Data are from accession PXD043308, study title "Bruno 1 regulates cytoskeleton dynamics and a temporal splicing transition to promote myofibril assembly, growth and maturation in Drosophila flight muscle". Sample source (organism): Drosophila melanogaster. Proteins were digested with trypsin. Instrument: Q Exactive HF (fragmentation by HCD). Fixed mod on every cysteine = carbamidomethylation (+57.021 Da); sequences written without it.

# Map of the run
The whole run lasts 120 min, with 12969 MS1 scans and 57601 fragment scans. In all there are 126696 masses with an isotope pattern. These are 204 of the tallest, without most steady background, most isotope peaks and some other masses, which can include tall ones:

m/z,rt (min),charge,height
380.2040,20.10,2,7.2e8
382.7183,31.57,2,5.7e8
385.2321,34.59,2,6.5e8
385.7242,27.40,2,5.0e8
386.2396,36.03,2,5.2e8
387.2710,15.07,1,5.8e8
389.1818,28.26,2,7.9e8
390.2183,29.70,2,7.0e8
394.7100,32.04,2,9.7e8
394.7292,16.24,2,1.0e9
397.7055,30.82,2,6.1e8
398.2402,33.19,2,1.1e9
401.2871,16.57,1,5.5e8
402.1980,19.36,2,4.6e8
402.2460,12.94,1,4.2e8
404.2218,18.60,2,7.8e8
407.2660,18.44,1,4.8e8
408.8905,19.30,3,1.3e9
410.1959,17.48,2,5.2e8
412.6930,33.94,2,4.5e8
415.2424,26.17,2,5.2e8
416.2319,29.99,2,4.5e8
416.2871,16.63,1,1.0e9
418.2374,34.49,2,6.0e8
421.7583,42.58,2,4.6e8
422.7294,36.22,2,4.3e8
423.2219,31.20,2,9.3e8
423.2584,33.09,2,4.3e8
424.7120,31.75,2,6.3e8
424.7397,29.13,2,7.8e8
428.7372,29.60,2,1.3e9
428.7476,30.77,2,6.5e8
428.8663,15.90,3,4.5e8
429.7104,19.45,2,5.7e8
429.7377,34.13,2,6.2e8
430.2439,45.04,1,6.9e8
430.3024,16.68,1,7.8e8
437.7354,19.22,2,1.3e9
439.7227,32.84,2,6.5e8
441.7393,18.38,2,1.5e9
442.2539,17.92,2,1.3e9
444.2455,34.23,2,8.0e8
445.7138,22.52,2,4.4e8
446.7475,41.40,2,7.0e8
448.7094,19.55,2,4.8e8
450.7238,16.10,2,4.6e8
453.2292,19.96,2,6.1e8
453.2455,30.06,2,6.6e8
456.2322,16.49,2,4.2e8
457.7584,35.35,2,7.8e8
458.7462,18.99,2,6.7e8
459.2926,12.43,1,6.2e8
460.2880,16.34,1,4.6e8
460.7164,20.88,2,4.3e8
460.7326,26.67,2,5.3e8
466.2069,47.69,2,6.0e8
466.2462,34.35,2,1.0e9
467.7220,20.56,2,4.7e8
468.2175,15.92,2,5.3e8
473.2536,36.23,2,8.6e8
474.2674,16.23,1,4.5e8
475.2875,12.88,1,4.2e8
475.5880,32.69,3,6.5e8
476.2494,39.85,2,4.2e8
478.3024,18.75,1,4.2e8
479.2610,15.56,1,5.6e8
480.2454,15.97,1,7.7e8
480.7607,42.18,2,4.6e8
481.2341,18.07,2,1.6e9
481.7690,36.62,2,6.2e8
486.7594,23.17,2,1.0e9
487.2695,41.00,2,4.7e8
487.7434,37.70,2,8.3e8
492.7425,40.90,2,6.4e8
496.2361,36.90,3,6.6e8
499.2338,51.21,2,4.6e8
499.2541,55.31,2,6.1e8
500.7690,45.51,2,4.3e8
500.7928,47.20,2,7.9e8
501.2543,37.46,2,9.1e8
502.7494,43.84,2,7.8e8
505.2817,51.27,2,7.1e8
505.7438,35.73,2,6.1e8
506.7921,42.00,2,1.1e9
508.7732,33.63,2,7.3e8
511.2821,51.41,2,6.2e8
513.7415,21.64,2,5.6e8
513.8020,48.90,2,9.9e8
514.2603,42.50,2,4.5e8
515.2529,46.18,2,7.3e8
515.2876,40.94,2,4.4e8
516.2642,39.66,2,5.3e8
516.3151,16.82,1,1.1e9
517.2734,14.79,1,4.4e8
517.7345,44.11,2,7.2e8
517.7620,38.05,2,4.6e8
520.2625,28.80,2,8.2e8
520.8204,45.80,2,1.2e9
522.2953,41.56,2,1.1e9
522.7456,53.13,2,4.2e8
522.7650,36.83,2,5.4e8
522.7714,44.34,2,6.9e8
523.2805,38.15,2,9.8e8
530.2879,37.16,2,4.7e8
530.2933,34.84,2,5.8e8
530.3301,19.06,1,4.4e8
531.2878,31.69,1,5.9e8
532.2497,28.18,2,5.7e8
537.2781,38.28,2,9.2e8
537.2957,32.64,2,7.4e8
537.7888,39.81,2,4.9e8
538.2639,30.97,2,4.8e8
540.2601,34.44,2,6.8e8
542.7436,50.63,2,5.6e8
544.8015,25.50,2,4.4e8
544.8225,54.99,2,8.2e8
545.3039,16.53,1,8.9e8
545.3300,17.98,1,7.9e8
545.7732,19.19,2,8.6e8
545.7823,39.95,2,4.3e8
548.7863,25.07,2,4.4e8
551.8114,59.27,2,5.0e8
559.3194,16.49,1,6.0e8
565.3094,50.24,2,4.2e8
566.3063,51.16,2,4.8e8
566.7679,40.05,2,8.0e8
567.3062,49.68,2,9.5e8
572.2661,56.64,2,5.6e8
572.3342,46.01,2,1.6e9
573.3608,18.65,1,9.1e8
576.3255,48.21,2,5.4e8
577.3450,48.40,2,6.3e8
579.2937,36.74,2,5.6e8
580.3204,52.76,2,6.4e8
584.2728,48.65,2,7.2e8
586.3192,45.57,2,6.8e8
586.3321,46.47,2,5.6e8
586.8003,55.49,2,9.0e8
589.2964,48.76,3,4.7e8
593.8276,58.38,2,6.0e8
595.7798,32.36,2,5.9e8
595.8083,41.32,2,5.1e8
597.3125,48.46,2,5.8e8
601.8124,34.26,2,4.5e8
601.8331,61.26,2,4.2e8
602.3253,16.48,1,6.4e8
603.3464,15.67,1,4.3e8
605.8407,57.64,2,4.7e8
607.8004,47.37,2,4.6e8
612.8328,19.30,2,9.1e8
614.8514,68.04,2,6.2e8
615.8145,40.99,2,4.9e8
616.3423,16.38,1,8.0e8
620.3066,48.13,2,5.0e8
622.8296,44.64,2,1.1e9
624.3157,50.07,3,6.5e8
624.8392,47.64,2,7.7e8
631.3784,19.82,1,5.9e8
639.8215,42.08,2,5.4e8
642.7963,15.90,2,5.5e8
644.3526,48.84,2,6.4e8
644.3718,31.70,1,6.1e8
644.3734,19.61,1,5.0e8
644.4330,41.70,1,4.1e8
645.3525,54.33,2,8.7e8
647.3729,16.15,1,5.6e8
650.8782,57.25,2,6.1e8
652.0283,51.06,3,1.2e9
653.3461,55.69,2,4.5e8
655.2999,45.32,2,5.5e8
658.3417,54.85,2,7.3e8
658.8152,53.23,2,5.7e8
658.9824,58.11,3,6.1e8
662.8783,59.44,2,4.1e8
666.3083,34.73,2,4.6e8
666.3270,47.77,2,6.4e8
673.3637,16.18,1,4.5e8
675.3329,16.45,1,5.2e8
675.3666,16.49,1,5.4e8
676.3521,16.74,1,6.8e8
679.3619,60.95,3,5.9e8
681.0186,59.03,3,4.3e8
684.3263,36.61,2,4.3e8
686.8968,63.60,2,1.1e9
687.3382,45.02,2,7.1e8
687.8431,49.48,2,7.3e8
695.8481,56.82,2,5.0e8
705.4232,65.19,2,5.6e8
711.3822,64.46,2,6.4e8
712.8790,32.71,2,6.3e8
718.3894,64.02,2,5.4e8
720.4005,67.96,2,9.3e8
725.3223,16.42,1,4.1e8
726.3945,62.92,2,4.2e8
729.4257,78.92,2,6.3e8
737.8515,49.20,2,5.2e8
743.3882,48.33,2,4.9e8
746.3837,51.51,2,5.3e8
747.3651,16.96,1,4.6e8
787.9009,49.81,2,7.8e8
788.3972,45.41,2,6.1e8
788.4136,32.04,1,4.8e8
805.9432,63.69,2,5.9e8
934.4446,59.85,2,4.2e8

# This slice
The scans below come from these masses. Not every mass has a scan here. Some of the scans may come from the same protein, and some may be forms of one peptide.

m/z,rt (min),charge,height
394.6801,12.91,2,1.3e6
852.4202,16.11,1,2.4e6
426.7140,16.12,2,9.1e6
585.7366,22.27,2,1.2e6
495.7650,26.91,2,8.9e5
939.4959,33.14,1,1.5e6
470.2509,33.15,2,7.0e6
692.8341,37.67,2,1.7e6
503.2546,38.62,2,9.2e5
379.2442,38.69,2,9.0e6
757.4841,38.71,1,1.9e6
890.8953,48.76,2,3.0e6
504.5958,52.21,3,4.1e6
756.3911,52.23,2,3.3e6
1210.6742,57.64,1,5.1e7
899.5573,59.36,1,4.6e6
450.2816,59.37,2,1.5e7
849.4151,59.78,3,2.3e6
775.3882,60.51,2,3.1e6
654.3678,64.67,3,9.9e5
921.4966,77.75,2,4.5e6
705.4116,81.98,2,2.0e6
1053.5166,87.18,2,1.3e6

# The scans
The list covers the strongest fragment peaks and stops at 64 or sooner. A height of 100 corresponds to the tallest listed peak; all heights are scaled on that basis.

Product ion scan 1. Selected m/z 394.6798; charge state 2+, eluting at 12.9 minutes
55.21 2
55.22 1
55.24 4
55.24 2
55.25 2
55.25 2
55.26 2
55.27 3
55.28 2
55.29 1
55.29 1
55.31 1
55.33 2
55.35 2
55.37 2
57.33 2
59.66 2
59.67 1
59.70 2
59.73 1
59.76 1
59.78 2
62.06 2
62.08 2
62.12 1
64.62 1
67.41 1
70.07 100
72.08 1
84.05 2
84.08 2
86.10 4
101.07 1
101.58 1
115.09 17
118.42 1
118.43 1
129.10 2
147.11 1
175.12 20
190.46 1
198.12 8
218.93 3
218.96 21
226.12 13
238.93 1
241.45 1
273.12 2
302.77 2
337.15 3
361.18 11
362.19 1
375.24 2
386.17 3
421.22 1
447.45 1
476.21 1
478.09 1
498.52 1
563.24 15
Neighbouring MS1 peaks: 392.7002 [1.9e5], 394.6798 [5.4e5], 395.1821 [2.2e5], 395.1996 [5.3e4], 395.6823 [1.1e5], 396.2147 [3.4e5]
First choice: PQSDADR [0.90]
Source protein: Glycogen phosphorylase (Glyp, Q9XTL9)
Peak annotations: 70.07 (Imm-P) | 175.12 (y1) | 563.24 (y5) | 226.12 (b2) | 361.18 (y3) | 198.12 (a2) | 386.17 (precursor-17^2) | 337.15 (y6-18^2) | 273.12 (y2-17) | 84.05 (Imm-Q-17) | 476.21 (y4) | 101.07 (Imm-Q)

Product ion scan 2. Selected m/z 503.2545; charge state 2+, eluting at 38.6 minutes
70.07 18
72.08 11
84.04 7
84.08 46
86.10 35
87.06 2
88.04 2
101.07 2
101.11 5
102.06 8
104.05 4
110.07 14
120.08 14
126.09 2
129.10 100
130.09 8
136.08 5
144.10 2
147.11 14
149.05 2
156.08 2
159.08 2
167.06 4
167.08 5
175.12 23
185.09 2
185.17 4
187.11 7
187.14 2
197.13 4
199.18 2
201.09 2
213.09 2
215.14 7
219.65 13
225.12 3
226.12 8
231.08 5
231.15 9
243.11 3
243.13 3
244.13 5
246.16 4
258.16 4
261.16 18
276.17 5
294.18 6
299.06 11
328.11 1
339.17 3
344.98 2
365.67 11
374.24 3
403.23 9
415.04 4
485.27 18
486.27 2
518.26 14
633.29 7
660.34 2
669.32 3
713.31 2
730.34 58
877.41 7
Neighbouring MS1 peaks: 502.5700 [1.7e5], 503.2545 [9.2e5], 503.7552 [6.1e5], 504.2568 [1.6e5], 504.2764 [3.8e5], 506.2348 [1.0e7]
First choice: KFPDDLDR [0.99]
Source protein: Glycogen phosphorylase (Glyp, Q9XTL9)
Peak annotations: 730.34 (y6) | 84.08 (Imm-K-17) | 86.10 (Imm-L/I) | 175.12 (y1) | 70.07 (Imm-P) | 120.08 (Imm-F) | 518.26 (y4) | 365.67 (y6^2) | 403.23 (y3) | 877.41 (y7) | 633.29 (y5) | 101.11 (a1) | 276.17 (b2) | 258.16 (b2-18) | 88.04 (Imm-D) | 713.31 (y6-17) | 328.11 (int. PDD)

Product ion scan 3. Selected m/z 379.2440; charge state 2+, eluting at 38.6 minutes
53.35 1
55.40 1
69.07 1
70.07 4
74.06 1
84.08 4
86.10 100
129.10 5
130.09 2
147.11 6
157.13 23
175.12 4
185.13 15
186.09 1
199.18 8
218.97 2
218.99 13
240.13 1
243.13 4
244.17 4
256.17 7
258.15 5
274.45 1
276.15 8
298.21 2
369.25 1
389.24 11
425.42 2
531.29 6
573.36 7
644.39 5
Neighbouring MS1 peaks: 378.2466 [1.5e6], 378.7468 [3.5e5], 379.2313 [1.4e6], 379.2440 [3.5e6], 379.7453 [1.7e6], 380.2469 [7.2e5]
First choice: LAAILEK [0.98]
Source protein: Glycogen phosphorylase (Glyp, Q9XTL9)
Peak annotations: 86.10 (Imm-L/I) | 157.13 (a2) | 185.13 (b2) | 389.24 (y3) | 276.15 (y2) | 256.17 (b3) | 573.36 (y5) | 147.11 (y1) | 129.10 (y1-18) | 258.15 (y2-18) | 84.08 (Imm-K-17) | 243.13 (int. LE) | 298.21 (int. AIL) | 130.09 (y1-17) | 369.25 (b4)

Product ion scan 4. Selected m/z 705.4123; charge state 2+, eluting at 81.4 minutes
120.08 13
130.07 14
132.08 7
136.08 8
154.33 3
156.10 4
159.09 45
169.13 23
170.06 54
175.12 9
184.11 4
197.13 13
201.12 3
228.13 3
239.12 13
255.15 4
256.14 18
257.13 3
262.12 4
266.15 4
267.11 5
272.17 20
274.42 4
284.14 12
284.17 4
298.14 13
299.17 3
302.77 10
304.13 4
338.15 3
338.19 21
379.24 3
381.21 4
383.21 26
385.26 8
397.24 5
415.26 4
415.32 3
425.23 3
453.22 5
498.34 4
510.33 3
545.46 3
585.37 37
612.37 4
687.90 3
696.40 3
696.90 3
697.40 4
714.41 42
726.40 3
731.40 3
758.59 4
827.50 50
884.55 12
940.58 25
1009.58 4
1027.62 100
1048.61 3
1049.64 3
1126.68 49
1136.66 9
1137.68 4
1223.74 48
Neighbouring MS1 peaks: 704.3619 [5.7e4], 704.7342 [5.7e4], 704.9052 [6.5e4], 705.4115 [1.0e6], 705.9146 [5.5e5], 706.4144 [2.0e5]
First choice: WPVSLLESILPR [0.99]
Source protein: Glycogen phosphorylase (Glyp, Q9XTL9)
Peak annotations: 1027.62 (y9) | 827.50 (y7) | 1126.68 (y10) | 1223.74 (y11) | 159.09 (Imm-W) | 714.41 (y6) | 585.37 (y5) | 383.21 (b3) | 940.58 (y8) | 169.13 (int. PV-28) | 272.17 (y2) | 256.14 (a2) | 197.13 (int. PV) | 284.14 (b2) | 175.12 (y1) | 385.26 (y3) | 397.24 (int. PVSL) | 255.15 (y2-17) | 498.34 (y4) | 612.37 (y11^2) | 697.40 (precursor-17^2 iso1) | 201.12 (int. SL) | 510.33 (int. PVSLL) | 696.90 (precursor-17^2) | 696.40 (b6)

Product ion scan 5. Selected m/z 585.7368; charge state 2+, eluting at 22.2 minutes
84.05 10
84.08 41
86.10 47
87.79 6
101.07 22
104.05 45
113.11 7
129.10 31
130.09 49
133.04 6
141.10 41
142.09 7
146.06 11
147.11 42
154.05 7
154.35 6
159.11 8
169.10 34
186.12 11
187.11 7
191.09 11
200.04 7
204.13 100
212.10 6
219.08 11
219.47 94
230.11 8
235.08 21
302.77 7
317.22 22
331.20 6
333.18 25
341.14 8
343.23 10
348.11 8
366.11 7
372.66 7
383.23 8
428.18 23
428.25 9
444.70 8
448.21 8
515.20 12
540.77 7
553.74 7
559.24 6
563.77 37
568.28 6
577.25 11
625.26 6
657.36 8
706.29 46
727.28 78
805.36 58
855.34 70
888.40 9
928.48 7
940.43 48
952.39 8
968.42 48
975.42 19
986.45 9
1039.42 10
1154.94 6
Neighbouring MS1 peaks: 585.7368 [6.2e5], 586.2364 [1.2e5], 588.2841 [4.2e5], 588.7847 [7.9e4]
First choice: MSM[+15.9949]VEEDGEK [0.75]; else M[+15.9949]SMVEEDGEK [0.20]
The fragments leave the site open.
Source protein: Glycogen phosphorylase (Glyp, Q9XTL9)
Peak annotations, taking the likeliest candidate: 805.36 (y7) | 130.09 (y1-17) | 706.29 (y6) | 104.05 (Imm-M) | 147.11 (y1) | 84.08 (Imm-K-17) | 129.10 (y1-18) | 333.18 (y3) | 975.42 (y9-64) | 219.08 (b2) | 577.25 (y5) | 191.09 (a2) | 84.05 (Imm-E-18) | 1039.42 (y9) | 888.40 (y8-64) | 348.11 (b3-18) | 448.21 (y4) | 952.39 (y8) | 366.11 (b3) | 553.74 (precursor-64^2) | 559.24 (y5-18)

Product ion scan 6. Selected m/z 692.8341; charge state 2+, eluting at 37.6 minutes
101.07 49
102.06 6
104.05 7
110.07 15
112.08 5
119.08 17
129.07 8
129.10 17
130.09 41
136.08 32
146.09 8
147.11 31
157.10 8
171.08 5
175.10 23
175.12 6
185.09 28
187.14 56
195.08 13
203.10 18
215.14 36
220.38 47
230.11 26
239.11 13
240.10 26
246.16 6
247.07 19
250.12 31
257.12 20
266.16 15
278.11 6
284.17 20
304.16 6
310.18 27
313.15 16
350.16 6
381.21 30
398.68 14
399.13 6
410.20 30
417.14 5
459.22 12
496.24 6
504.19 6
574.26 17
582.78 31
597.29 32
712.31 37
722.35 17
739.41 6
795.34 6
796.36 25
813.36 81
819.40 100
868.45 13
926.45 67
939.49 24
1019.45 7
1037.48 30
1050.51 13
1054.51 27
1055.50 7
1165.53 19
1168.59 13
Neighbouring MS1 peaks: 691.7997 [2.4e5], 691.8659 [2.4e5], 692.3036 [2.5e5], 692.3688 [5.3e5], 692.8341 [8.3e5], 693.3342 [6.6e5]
First choice: TTQQLTDTDAYK [0.99]
Source protein: GH08205p (Dmel\CG3906, Q9W1N9)
Peak annotations: 813.36 (y7) | 926.45 (y8) | 101.07 (Imm-Q) | 130.09 (y1-17) | 712.31 (y6) | 597.29 (y5) | 136.08 (Imm-Y) | 147.11 (y1) | 582.78 (y10-18^2) | 1037.48 (y9-17) | 381.21 (y3) | 185.09 (b2-18) | 1054.51 (y9) | 310.18 (y2) | 230.11 (int. TQ) | 175.10 (a2) | 257.12 (int. QQ) | 1165.53 (y10-17) | 203.10 (b2) | 129.10 (y1-18) | 313.15 (b3-18) | 459.22 (b4) | 795.34 (y7-18) | 496.24 (y4)
Likely interfering peptide: TLTQAEVNEIHK (2+), giving 215.14 (b2) | 284.17 (y2) | 739.41 (y6) | 868.45 (y7) | 939.49 (y8) | 1168.59 (y10)

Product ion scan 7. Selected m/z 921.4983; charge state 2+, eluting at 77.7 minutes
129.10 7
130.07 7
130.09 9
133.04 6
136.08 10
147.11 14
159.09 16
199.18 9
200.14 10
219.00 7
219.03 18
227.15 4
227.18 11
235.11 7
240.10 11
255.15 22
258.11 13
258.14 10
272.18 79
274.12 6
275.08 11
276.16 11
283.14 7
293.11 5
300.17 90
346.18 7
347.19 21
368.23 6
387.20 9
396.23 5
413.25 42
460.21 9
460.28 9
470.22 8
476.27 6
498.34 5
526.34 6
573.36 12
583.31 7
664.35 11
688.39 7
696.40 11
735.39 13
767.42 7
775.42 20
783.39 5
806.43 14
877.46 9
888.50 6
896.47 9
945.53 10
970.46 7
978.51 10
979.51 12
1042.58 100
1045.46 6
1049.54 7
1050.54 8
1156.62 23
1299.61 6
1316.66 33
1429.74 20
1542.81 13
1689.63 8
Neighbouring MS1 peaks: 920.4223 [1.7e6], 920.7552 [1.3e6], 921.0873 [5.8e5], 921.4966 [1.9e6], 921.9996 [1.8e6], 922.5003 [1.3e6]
First choice: WLLLCNPGLSDLIAEK [0.99]
Source protein: Glycogen phosphorylase (Glyp, Q9XTL9)
Peak annotations: 1042.58 (y10) | 300.17 (b2) | 272.18 (a2) | 413.25 (b3) | 1316.66 (y12) | 1156.62 (y11) | 347.19 (y3) | 1429.74 (y13) | 775.42 (y7) | 159.09 (Imm-W) | 147.11 (y1) | 1542.81 (y14) | 573.36 (y5) | 227.18 (int. LL) | 276.16 (y2) | 275.08 (int. CN) | 258.14 (y2-18) | 130.09 (y1-17) | 460.28 (y4) | 387.20 (int. LLC) | 199.18 (int. LL-28) | 470.22 (int. PGLSD) | 1050.54 (b9-17) | 688.39 (y6) | 129.10 (y1-18) | 583.31 (int. PGLSDL) | 526.34 (b4) | 888.50 (y8) | 133.04 (Imm-C(cam)) | 274.12 (int. LC) | 783.39 (b6-17) | 498.34 (a4)

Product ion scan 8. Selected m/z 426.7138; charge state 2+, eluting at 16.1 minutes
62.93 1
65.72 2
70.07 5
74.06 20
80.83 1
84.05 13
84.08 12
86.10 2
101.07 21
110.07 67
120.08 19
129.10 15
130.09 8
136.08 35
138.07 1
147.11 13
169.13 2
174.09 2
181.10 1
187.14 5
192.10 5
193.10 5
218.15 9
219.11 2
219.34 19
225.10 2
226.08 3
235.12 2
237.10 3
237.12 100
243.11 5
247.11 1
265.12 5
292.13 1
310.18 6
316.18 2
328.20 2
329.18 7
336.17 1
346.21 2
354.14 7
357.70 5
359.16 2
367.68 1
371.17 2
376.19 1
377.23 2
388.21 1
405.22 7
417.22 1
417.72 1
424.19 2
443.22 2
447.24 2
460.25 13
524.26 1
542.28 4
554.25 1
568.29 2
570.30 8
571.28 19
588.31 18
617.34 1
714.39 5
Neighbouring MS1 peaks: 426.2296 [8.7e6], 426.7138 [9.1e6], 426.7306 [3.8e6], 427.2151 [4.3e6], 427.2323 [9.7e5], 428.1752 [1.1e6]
First choice: TYQNQAK [0.99]
Source protein: Glycogen phosphorylase (Glyp, Q9XTL9)
Peak annotations: 237.12 (a2) | 136.08 (Imm-Y) | 101.07 (Imm-Q) | 74.06 (a1) | 571.28 (y5-17) | 588.31 (y5) | 129.10 (y1-18) | 84.05 (Imm-Q-17) | 147.11 (y1) | 460.25 (y4) | 84.08 (Imm-K-17) | 218.15 (y2) | 130.09 (y1-17) | 329.18 (y3-17) | 265.12 (b2) | 243.11 (int. QN) | 443.22 (y4-17) | 346.21 (y3) | 371.17 (int. QNQ) | 328.20 (y3-18) | 247.11 (b2-18) | 376.19 (y6^2) | 367.68 (y6-17^2) | 292.13 (int. YQ)
Likely interfering peptide: HPVAHYK (2+), giving 235.12 (b2) | 310.18 (y2) | 405.22 (b4) | 447.24 (y3) | 542.28 (b5) | 617.34 (y5) | 714.39 (y6)

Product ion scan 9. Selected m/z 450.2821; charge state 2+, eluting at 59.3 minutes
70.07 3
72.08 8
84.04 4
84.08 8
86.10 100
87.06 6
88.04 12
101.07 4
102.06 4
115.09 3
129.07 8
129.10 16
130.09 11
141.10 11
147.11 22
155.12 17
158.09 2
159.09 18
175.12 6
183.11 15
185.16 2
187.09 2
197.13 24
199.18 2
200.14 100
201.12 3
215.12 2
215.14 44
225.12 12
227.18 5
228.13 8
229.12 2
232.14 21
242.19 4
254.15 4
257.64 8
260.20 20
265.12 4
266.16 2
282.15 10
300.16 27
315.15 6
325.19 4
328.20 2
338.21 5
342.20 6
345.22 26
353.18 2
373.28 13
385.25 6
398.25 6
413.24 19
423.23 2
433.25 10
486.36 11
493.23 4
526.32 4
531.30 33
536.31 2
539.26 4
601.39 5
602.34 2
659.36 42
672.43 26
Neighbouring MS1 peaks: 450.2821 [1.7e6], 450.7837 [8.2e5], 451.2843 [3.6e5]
First choice: NIADILLK [0.99]
Source protein: Glycogen phosphorylase (Glyp, Q9XTL9)
Peak annotations: 86.10 (Imm-L/I) | 200.14 (a2) | 300.16 (int. IAD) | 672.43 (y6) | 147.11 (y1) | 260.20 (y2) | 413.24 (int. IADI) | 129.10 (y1-18) | 373.28 (y3) | 88.04 (Imm-D) | 130.09 (y1-17) | 486.36 (y4) | 282.15 (b3-17) | 228.13 (b2) | 84.08 (Imm-K-17) | 342.20 (int. DIL) | 87.06 (a1) | 601.39 (y5) | 227.18 (int. IL) | 242.19 (y2-18) | 201.12 (int. DI-28) | 229.12 (int. DI) | 199.18 (int. IL-28)

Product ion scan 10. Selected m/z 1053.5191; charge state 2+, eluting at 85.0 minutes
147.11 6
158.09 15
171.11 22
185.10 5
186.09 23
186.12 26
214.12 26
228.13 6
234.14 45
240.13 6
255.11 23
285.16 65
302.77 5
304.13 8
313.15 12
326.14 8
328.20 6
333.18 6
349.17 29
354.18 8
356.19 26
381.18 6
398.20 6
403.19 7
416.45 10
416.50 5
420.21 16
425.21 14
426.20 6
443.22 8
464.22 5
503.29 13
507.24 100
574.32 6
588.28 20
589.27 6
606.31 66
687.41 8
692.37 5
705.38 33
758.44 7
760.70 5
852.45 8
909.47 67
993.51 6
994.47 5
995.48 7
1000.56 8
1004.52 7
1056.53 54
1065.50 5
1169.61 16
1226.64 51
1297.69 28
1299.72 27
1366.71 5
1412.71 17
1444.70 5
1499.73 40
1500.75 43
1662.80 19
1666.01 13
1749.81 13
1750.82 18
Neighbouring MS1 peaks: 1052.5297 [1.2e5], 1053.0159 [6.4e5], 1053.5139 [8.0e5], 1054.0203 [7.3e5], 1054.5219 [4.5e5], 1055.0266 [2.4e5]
First choice: unknown
Some peaks fit a peptide that may have been co-isolated: AVNASYSDAGLFGFVVSADSK (2+), giving 147.11 (y1) | 171.11 (b2) | 234.14 (y2) | 285.16 (b3) | 349.17 (y3) | 356.19 (b4) | 420.21 (y4) | 443.22 (b5) | 507.24 (y5) | 606.31 (y6) | 705.38 (y7) | 852.45 (y8) | 909.47 (y9) | 1056.53 (y10) | 1226.64 (y12) | 1412.71 (y14) | 1499.73 (y15) | 1662.80 (y16)

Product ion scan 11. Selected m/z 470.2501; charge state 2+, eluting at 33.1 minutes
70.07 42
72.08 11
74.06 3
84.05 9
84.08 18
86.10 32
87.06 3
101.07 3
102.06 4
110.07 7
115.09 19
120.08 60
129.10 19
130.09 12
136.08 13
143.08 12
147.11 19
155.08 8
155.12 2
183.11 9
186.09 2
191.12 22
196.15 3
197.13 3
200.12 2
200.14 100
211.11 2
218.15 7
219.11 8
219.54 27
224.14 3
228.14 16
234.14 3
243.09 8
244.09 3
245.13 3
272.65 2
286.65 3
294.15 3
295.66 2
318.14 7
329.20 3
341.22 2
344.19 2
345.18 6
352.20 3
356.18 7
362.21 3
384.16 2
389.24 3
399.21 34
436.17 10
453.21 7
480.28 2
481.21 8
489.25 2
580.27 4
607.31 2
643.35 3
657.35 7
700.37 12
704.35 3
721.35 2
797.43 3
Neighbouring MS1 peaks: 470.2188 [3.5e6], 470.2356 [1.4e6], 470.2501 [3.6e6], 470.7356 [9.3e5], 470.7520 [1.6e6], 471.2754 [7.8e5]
First choice: AAPGYYVAK [0.99]
Source protein: Glycogen phosphorylase (Glyp, Q9XTL9)
Peak annotations: 200.14 (y2-18) | 70.07 (Imm-P) | 399.21 (y7^2) | 115.09 (a2) | 147.11 (y1) | 129.10 (y1-18) | 84.08 (Imm-K-17) | 136.08 (Imm-Y) | 143.08 (b2) | 130.09 (y1-17) | 700.37 (y6) | 72.08 (Imm-V) | 481.21 (int. PGYY) | 318.14 (int. PGY) | 218.15 (y2) | 643.35 (y5) | 797.43 (y7) | 384.16 (int. GYY) | 480.28 (y4)

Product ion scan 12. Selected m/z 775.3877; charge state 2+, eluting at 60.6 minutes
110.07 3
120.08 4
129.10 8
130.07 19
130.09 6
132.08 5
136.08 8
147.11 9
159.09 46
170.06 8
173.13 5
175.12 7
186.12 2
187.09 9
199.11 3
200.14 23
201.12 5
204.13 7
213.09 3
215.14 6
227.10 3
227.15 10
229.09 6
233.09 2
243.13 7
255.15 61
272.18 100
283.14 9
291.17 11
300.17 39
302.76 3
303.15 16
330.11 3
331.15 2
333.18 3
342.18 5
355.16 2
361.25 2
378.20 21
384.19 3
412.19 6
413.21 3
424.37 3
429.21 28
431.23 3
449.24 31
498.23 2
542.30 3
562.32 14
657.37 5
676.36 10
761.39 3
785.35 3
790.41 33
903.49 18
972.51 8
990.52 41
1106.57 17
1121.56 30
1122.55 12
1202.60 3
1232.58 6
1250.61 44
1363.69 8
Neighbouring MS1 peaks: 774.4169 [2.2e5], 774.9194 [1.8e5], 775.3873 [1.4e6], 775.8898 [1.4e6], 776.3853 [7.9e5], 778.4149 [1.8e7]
First choice: WLEMSINNIASSGK [0.99]
Source protein: Glycogen phosphorylase (Glyp, Q9XTL9)
Peak annotations: 272.18 (a2) | 159.09 (Imm-W) | 1250.61 (y12) | 990.52 (y10) | 300.17 (b2) | 790.41 (y8) | 449.24 (y5) | 1121.56 (y11) | 429.21 (b3) | 378.20 (y4) | 903.49 (y9) | 562.32 (y6) | 291.17 (y3) | 676.36 (y7) | 147.11 (y1) | 972.51 (y10-18) | 129.10 (y1-18) | 1363.69 (y13) | 243.13 (int. LE) | 204.13 (y2) | 130.09 (y1-17) | 215.14 (int. LE-28) | 229.09 (int. NN) | 342.18 (int. INN) | 201.12 (int. SI) | 173.13 (int. SI-28) | 431.23 (y5-18) | 413.21 (int. NNIA) | 186.12 (y2-18)

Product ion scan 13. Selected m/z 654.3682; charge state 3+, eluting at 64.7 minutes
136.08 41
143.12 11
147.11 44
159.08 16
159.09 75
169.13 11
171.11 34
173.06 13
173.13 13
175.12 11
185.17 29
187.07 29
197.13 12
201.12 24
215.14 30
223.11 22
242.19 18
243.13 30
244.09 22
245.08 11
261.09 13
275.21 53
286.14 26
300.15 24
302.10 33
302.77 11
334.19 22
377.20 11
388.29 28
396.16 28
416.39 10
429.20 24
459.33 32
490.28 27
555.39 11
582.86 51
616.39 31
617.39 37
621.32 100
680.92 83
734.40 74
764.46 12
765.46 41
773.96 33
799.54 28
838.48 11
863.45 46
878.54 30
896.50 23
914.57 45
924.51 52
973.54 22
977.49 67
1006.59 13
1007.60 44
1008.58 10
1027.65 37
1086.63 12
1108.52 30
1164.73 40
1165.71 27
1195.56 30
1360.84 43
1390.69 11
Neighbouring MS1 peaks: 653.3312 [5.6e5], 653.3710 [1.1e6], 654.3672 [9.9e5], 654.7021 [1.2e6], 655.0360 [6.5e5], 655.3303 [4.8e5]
First choice: IGDEWPVHLDQLVALKK [0.99]
Source protein: Glycogen phosphorylase (Glyp, Q9XTL9)
Peak annotations: 680.92 (y12^2) | 159.09 (Imm-W) | 275.21 (y2) | 924.51 (y16^2) | 582.86 (y10^2) | 914.57 (y8) | 147.11 (y1) | 1360.84 (y12) | 765.46 (y13-17^2) | 1164.73 (y10) | 1027.65 (y9) | 171.11 (b2) | 773.96 (y13^2) | 302.10 (int. GDE) | 459.33 (y4) | 799.54 (y7) | 388.29 (y3) | 286.14 (b3) | 334.19 (int. PVH) | 838.48 (y14^2) | 143.12 (a2)

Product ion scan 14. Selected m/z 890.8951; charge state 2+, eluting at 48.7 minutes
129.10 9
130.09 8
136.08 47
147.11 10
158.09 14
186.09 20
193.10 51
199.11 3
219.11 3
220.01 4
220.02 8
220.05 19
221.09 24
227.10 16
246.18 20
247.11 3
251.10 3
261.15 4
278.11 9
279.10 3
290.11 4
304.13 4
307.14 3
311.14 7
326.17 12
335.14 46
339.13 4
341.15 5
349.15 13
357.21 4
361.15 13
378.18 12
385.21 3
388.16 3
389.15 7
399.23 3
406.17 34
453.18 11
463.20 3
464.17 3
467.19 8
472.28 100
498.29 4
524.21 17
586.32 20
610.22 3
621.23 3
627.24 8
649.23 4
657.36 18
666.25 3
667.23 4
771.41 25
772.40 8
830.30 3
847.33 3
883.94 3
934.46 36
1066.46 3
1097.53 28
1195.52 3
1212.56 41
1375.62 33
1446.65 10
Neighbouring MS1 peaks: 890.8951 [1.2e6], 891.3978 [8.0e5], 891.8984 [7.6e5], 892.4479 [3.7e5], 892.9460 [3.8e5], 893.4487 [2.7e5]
First choice: GYNAYDYYNANPEVK [0.99]
Source protein: Glycogen phosphorylase (Glyp, Q9XTL9)
Peak annotations: 472.28 (y4) | 193.10 (a2) | 136.08 (Imm-Y) | 335.14 (b3) | 1212.56 (y10) | 934.46 (y8) | 406.17 (b4) | 1375.62 (y11) | 1097.53 (y9) | 221.09 (b2) | 586.32 (y5) | 246.18 (y2) | 186.09 (int. NA) | 657.36 (y6) | 227.10 (int. PE) | 158.09 (int. NA-28) | 349.15 (int. YNA) | 326.17 (int. PEV) | 378.18 (a4) | 1446.65 (y12) | 147.11 (y1) | 278.11 (int. YN) | 129.10 (y1-18) | 130.09 (y1-17) | 389.15 (b4-17) | 341.15 (int. NPE) | 667.23 (b6-17) | 357.21 (y3-18) | 464.17 (int. NAYD) | 279.10 (int. YD) | 1195.52 (y10-17) | 666.25 (b6-18) | 307.14 (a3) | 388.16 (b4-18) | 463.20 (int. YNAN) | 199.11 (int. PE-28) | 830.30 (b7-17) | 251.10 (int. YD-28) | 847.33 (b7)

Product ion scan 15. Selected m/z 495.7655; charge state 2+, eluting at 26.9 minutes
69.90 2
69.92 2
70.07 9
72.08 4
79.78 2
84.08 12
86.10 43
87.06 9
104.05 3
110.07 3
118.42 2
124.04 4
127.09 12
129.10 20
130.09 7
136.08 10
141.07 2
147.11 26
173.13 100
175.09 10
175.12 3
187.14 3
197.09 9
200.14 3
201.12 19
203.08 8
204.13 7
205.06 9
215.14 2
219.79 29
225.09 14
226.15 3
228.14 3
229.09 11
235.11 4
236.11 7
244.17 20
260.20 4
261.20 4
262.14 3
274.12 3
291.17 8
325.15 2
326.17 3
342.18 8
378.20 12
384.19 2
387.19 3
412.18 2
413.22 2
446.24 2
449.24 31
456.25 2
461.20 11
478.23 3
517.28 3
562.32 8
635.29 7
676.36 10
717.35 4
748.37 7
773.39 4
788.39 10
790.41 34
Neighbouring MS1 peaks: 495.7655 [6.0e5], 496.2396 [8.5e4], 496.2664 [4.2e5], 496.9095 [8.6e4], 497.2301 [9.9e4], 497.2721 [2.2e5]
Relative to scan 12, the neutral mass is about 559.24 Da lighter. Recurring here: scan 12's y1, y2, y3, y4, y5, y6, y7 and y8.
First choice: SINNIASSGK [0.99]
Source protein: Glycogen phosphorylase (Glyp, Q9XTL9)
Peak annotations: 173.13 (a2) | 86.10 (Imm-L/I) | 790.41 (y8) | 449.24 (y5) | 147.11 (y1) | 129.10 (y1-18) | 201.12 (b2) | 378.20 (y4) | 84.08 (Imm-K-17) | 229.09 (int. NN) | 676.36 (y7) | 87.06 (Imm-N) | 342.18 (int. INN) | 291.17 (y3) | 562.32 (y6) | 130.09 (y1-17) | 204.13 (y2) | 773.39 (y8-17) | 200.14 (int. IN-28) | 228.14 (int. IN) | 387.19 (y8-17^2) | 412.18 (b4-17) | 413.22 (int. NNIA)

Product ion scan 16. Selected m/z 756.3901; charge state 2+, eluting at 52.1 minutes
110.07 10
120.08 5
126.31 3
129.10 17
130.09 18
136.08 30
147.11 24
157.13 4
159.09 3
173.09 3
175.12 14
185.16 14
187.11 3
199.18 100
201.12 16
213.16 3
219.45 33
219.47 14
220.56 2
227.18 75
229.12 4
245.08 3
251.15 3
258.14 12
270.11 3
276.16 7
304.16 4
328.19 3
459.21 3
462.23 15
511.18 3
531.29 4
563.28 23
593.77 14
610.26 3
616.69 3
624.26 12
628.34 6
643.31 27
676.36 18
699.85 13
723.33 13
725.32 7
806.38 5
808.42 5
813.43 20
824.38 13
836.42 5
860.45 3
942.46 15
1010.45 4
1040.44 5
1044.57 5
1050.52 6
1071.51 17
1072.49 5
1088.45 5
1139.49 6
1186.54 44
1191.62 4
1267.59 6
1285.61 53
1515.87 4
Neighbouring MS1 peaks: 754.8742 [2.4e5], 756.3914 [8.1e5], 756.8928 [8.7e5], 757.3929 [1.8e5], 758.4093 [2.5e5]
First choice: ILVDEEHLTWEK [0.99]
Source protein: Glycogen phosphorylase (Glyp, Q9XTL9)
Peak annotations: 199.18 (a2) | 227.18 (b2) | 1285.61 (y10) | 1186.54 (y9) | 643.31 (y10^2) | 147.11 (y1) | 563.28 (y4) | 813.43 (y6) | 676.36 (y5) | 130.09 (y1-17) | 1071.51 (y8) | 129.10 (y1-18) | 462.23 (y3) | 942.46 (y7) | 593.77 (y9^2) | 185.16 (int. LV-28) | 699.85 (y11^2) | 258.14 (y2-18) | 110.07 (Imm-H) | 276.16 (y2) | 1267.59 (y10-18) | 808.42 (a7) | 836.42 (b7) | 328.19 (int. LVD) | 511.18 (int. DEEH) | 159.09 (Imm-W) | 251.15 (int. HL) | 245.08 (int. DE) | 213.16 (int. LV)

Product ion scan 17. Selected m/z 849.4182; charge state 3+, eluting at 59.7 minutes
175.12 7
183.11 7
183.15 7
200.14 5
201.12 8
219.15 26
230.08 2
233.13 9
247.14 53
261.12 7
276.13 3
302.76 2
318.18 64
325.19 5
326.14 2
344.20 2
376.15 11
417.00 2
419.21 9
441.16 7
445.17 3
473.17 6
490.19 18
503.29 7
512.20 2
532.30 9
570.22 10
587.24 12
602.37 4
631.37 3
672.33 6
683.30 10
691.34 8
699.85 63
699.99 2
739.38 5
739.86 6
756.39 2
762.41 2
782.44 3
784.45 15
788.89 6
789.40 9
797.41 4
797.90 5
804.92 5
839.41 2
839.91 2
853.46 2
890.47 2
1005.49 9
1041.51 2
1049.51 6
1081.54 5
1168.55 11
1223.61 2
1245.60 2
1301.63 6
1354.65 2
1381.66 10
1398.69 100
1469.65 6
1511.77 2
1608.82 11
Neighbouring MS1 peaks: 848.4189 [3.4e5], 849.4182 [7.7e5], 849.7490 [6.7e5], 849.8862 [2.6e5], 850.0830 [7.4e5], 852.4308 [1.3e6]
First choice: VFAMPYDNPIPGYNNNHVNTLR [0.99]
Source protein: Glycogen phosphorylase (Glyp, Q9XTL9)
Peak annotations: 1398.69 (y12) | 318.18 (b3) | 699.85 (y12^2) | 247.14 (b2) | 219.15 (a2) | 490.19 (int. PYDN) | 587.24 (int. PYDNP) | 376.15 (int. PYD) | 1608.82 (y14) | 1381.66 (y12-17) | 233.13 (int. PY-28) | 691.34 (b6-18) | 503.29 (y4) | 175.12 (y1) | 261.12 (int. PY) | 1301.63 (y11) | 1049.51 (y18^2) | 1081.54 (y9) | 804.92 (y14^2) | 325.19 (int. NPI) | 602.37 (y5) | 230.08 (int. DN) | 853.46 (y7) | 756.39 (y13^2) | 1511.77 (y13) | 1245.60 (b11)

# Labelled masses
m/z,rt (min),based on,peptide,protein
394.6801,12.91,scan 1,PQSDADR,Glyp
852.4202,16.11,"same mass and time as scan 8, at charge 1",TYQNQAK,Glyp
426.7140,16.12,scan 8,TYQNQAK,Glyp
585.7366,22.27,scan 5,MSM[+15.9949]VEEDGEK (site uncertain),Glyp
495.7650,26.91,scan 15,SINNIASSGK,Glyp
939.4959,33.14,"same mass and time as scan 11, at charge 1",AAPGYYVAK,Glyp
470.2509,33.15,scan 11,AAPGYYVAK,Glyp
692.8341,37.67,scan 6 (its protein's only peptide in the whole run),TTQQLTDTDAYK,GH08205p (Q9W1N9) (rests on one peptide)
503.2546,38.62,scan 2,KFPDDLDR,Glyp
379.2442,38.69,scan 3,LAAILEK,Glyp
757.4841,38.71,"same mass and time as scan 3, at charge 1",LAAILEK,Glyp
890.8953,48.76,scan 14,GYNAYDYYNANPEVK,Glyp
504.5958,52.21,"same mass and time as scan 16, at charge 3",ILVDEEHLTWEK,Glyp
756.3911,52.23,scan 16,ILVDEEHLTWEK,Glyp
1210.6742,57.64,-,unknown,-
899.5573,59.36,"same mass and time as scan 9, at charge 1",NIADILLK,Glyp
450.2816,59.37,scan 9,NIADILLK,Glyp
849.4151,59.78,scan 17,VFAMPYDNPIPGYNNNHVNTLR,Glyp
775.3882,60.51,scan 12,WLEMSINNIASSGK,Glyp
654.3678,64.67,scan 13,IGDEWPVHLDQLVALKK,Glyp
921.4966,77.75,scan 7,WLLLCNPGLSDLIAEK,Glyp
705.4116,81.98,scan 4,WPVSLLESILPR,Glyp
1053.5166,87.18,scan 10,unknown,-

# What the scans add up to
- Scans 1, 2, 3, 4, 5, 7, 8, 9, 11, 12, 13, 14, 15, 16 and 17: 15 peptides of Glycogen phosphorylase (Glyp, Q9XTL9). These scans cover residues 4-10, 222-243, 353-364, 388-399, 418-425, 429-438, 492-524, 546-552, 610-618, 726-740, 761-768 and 791-811 of its 844 residues.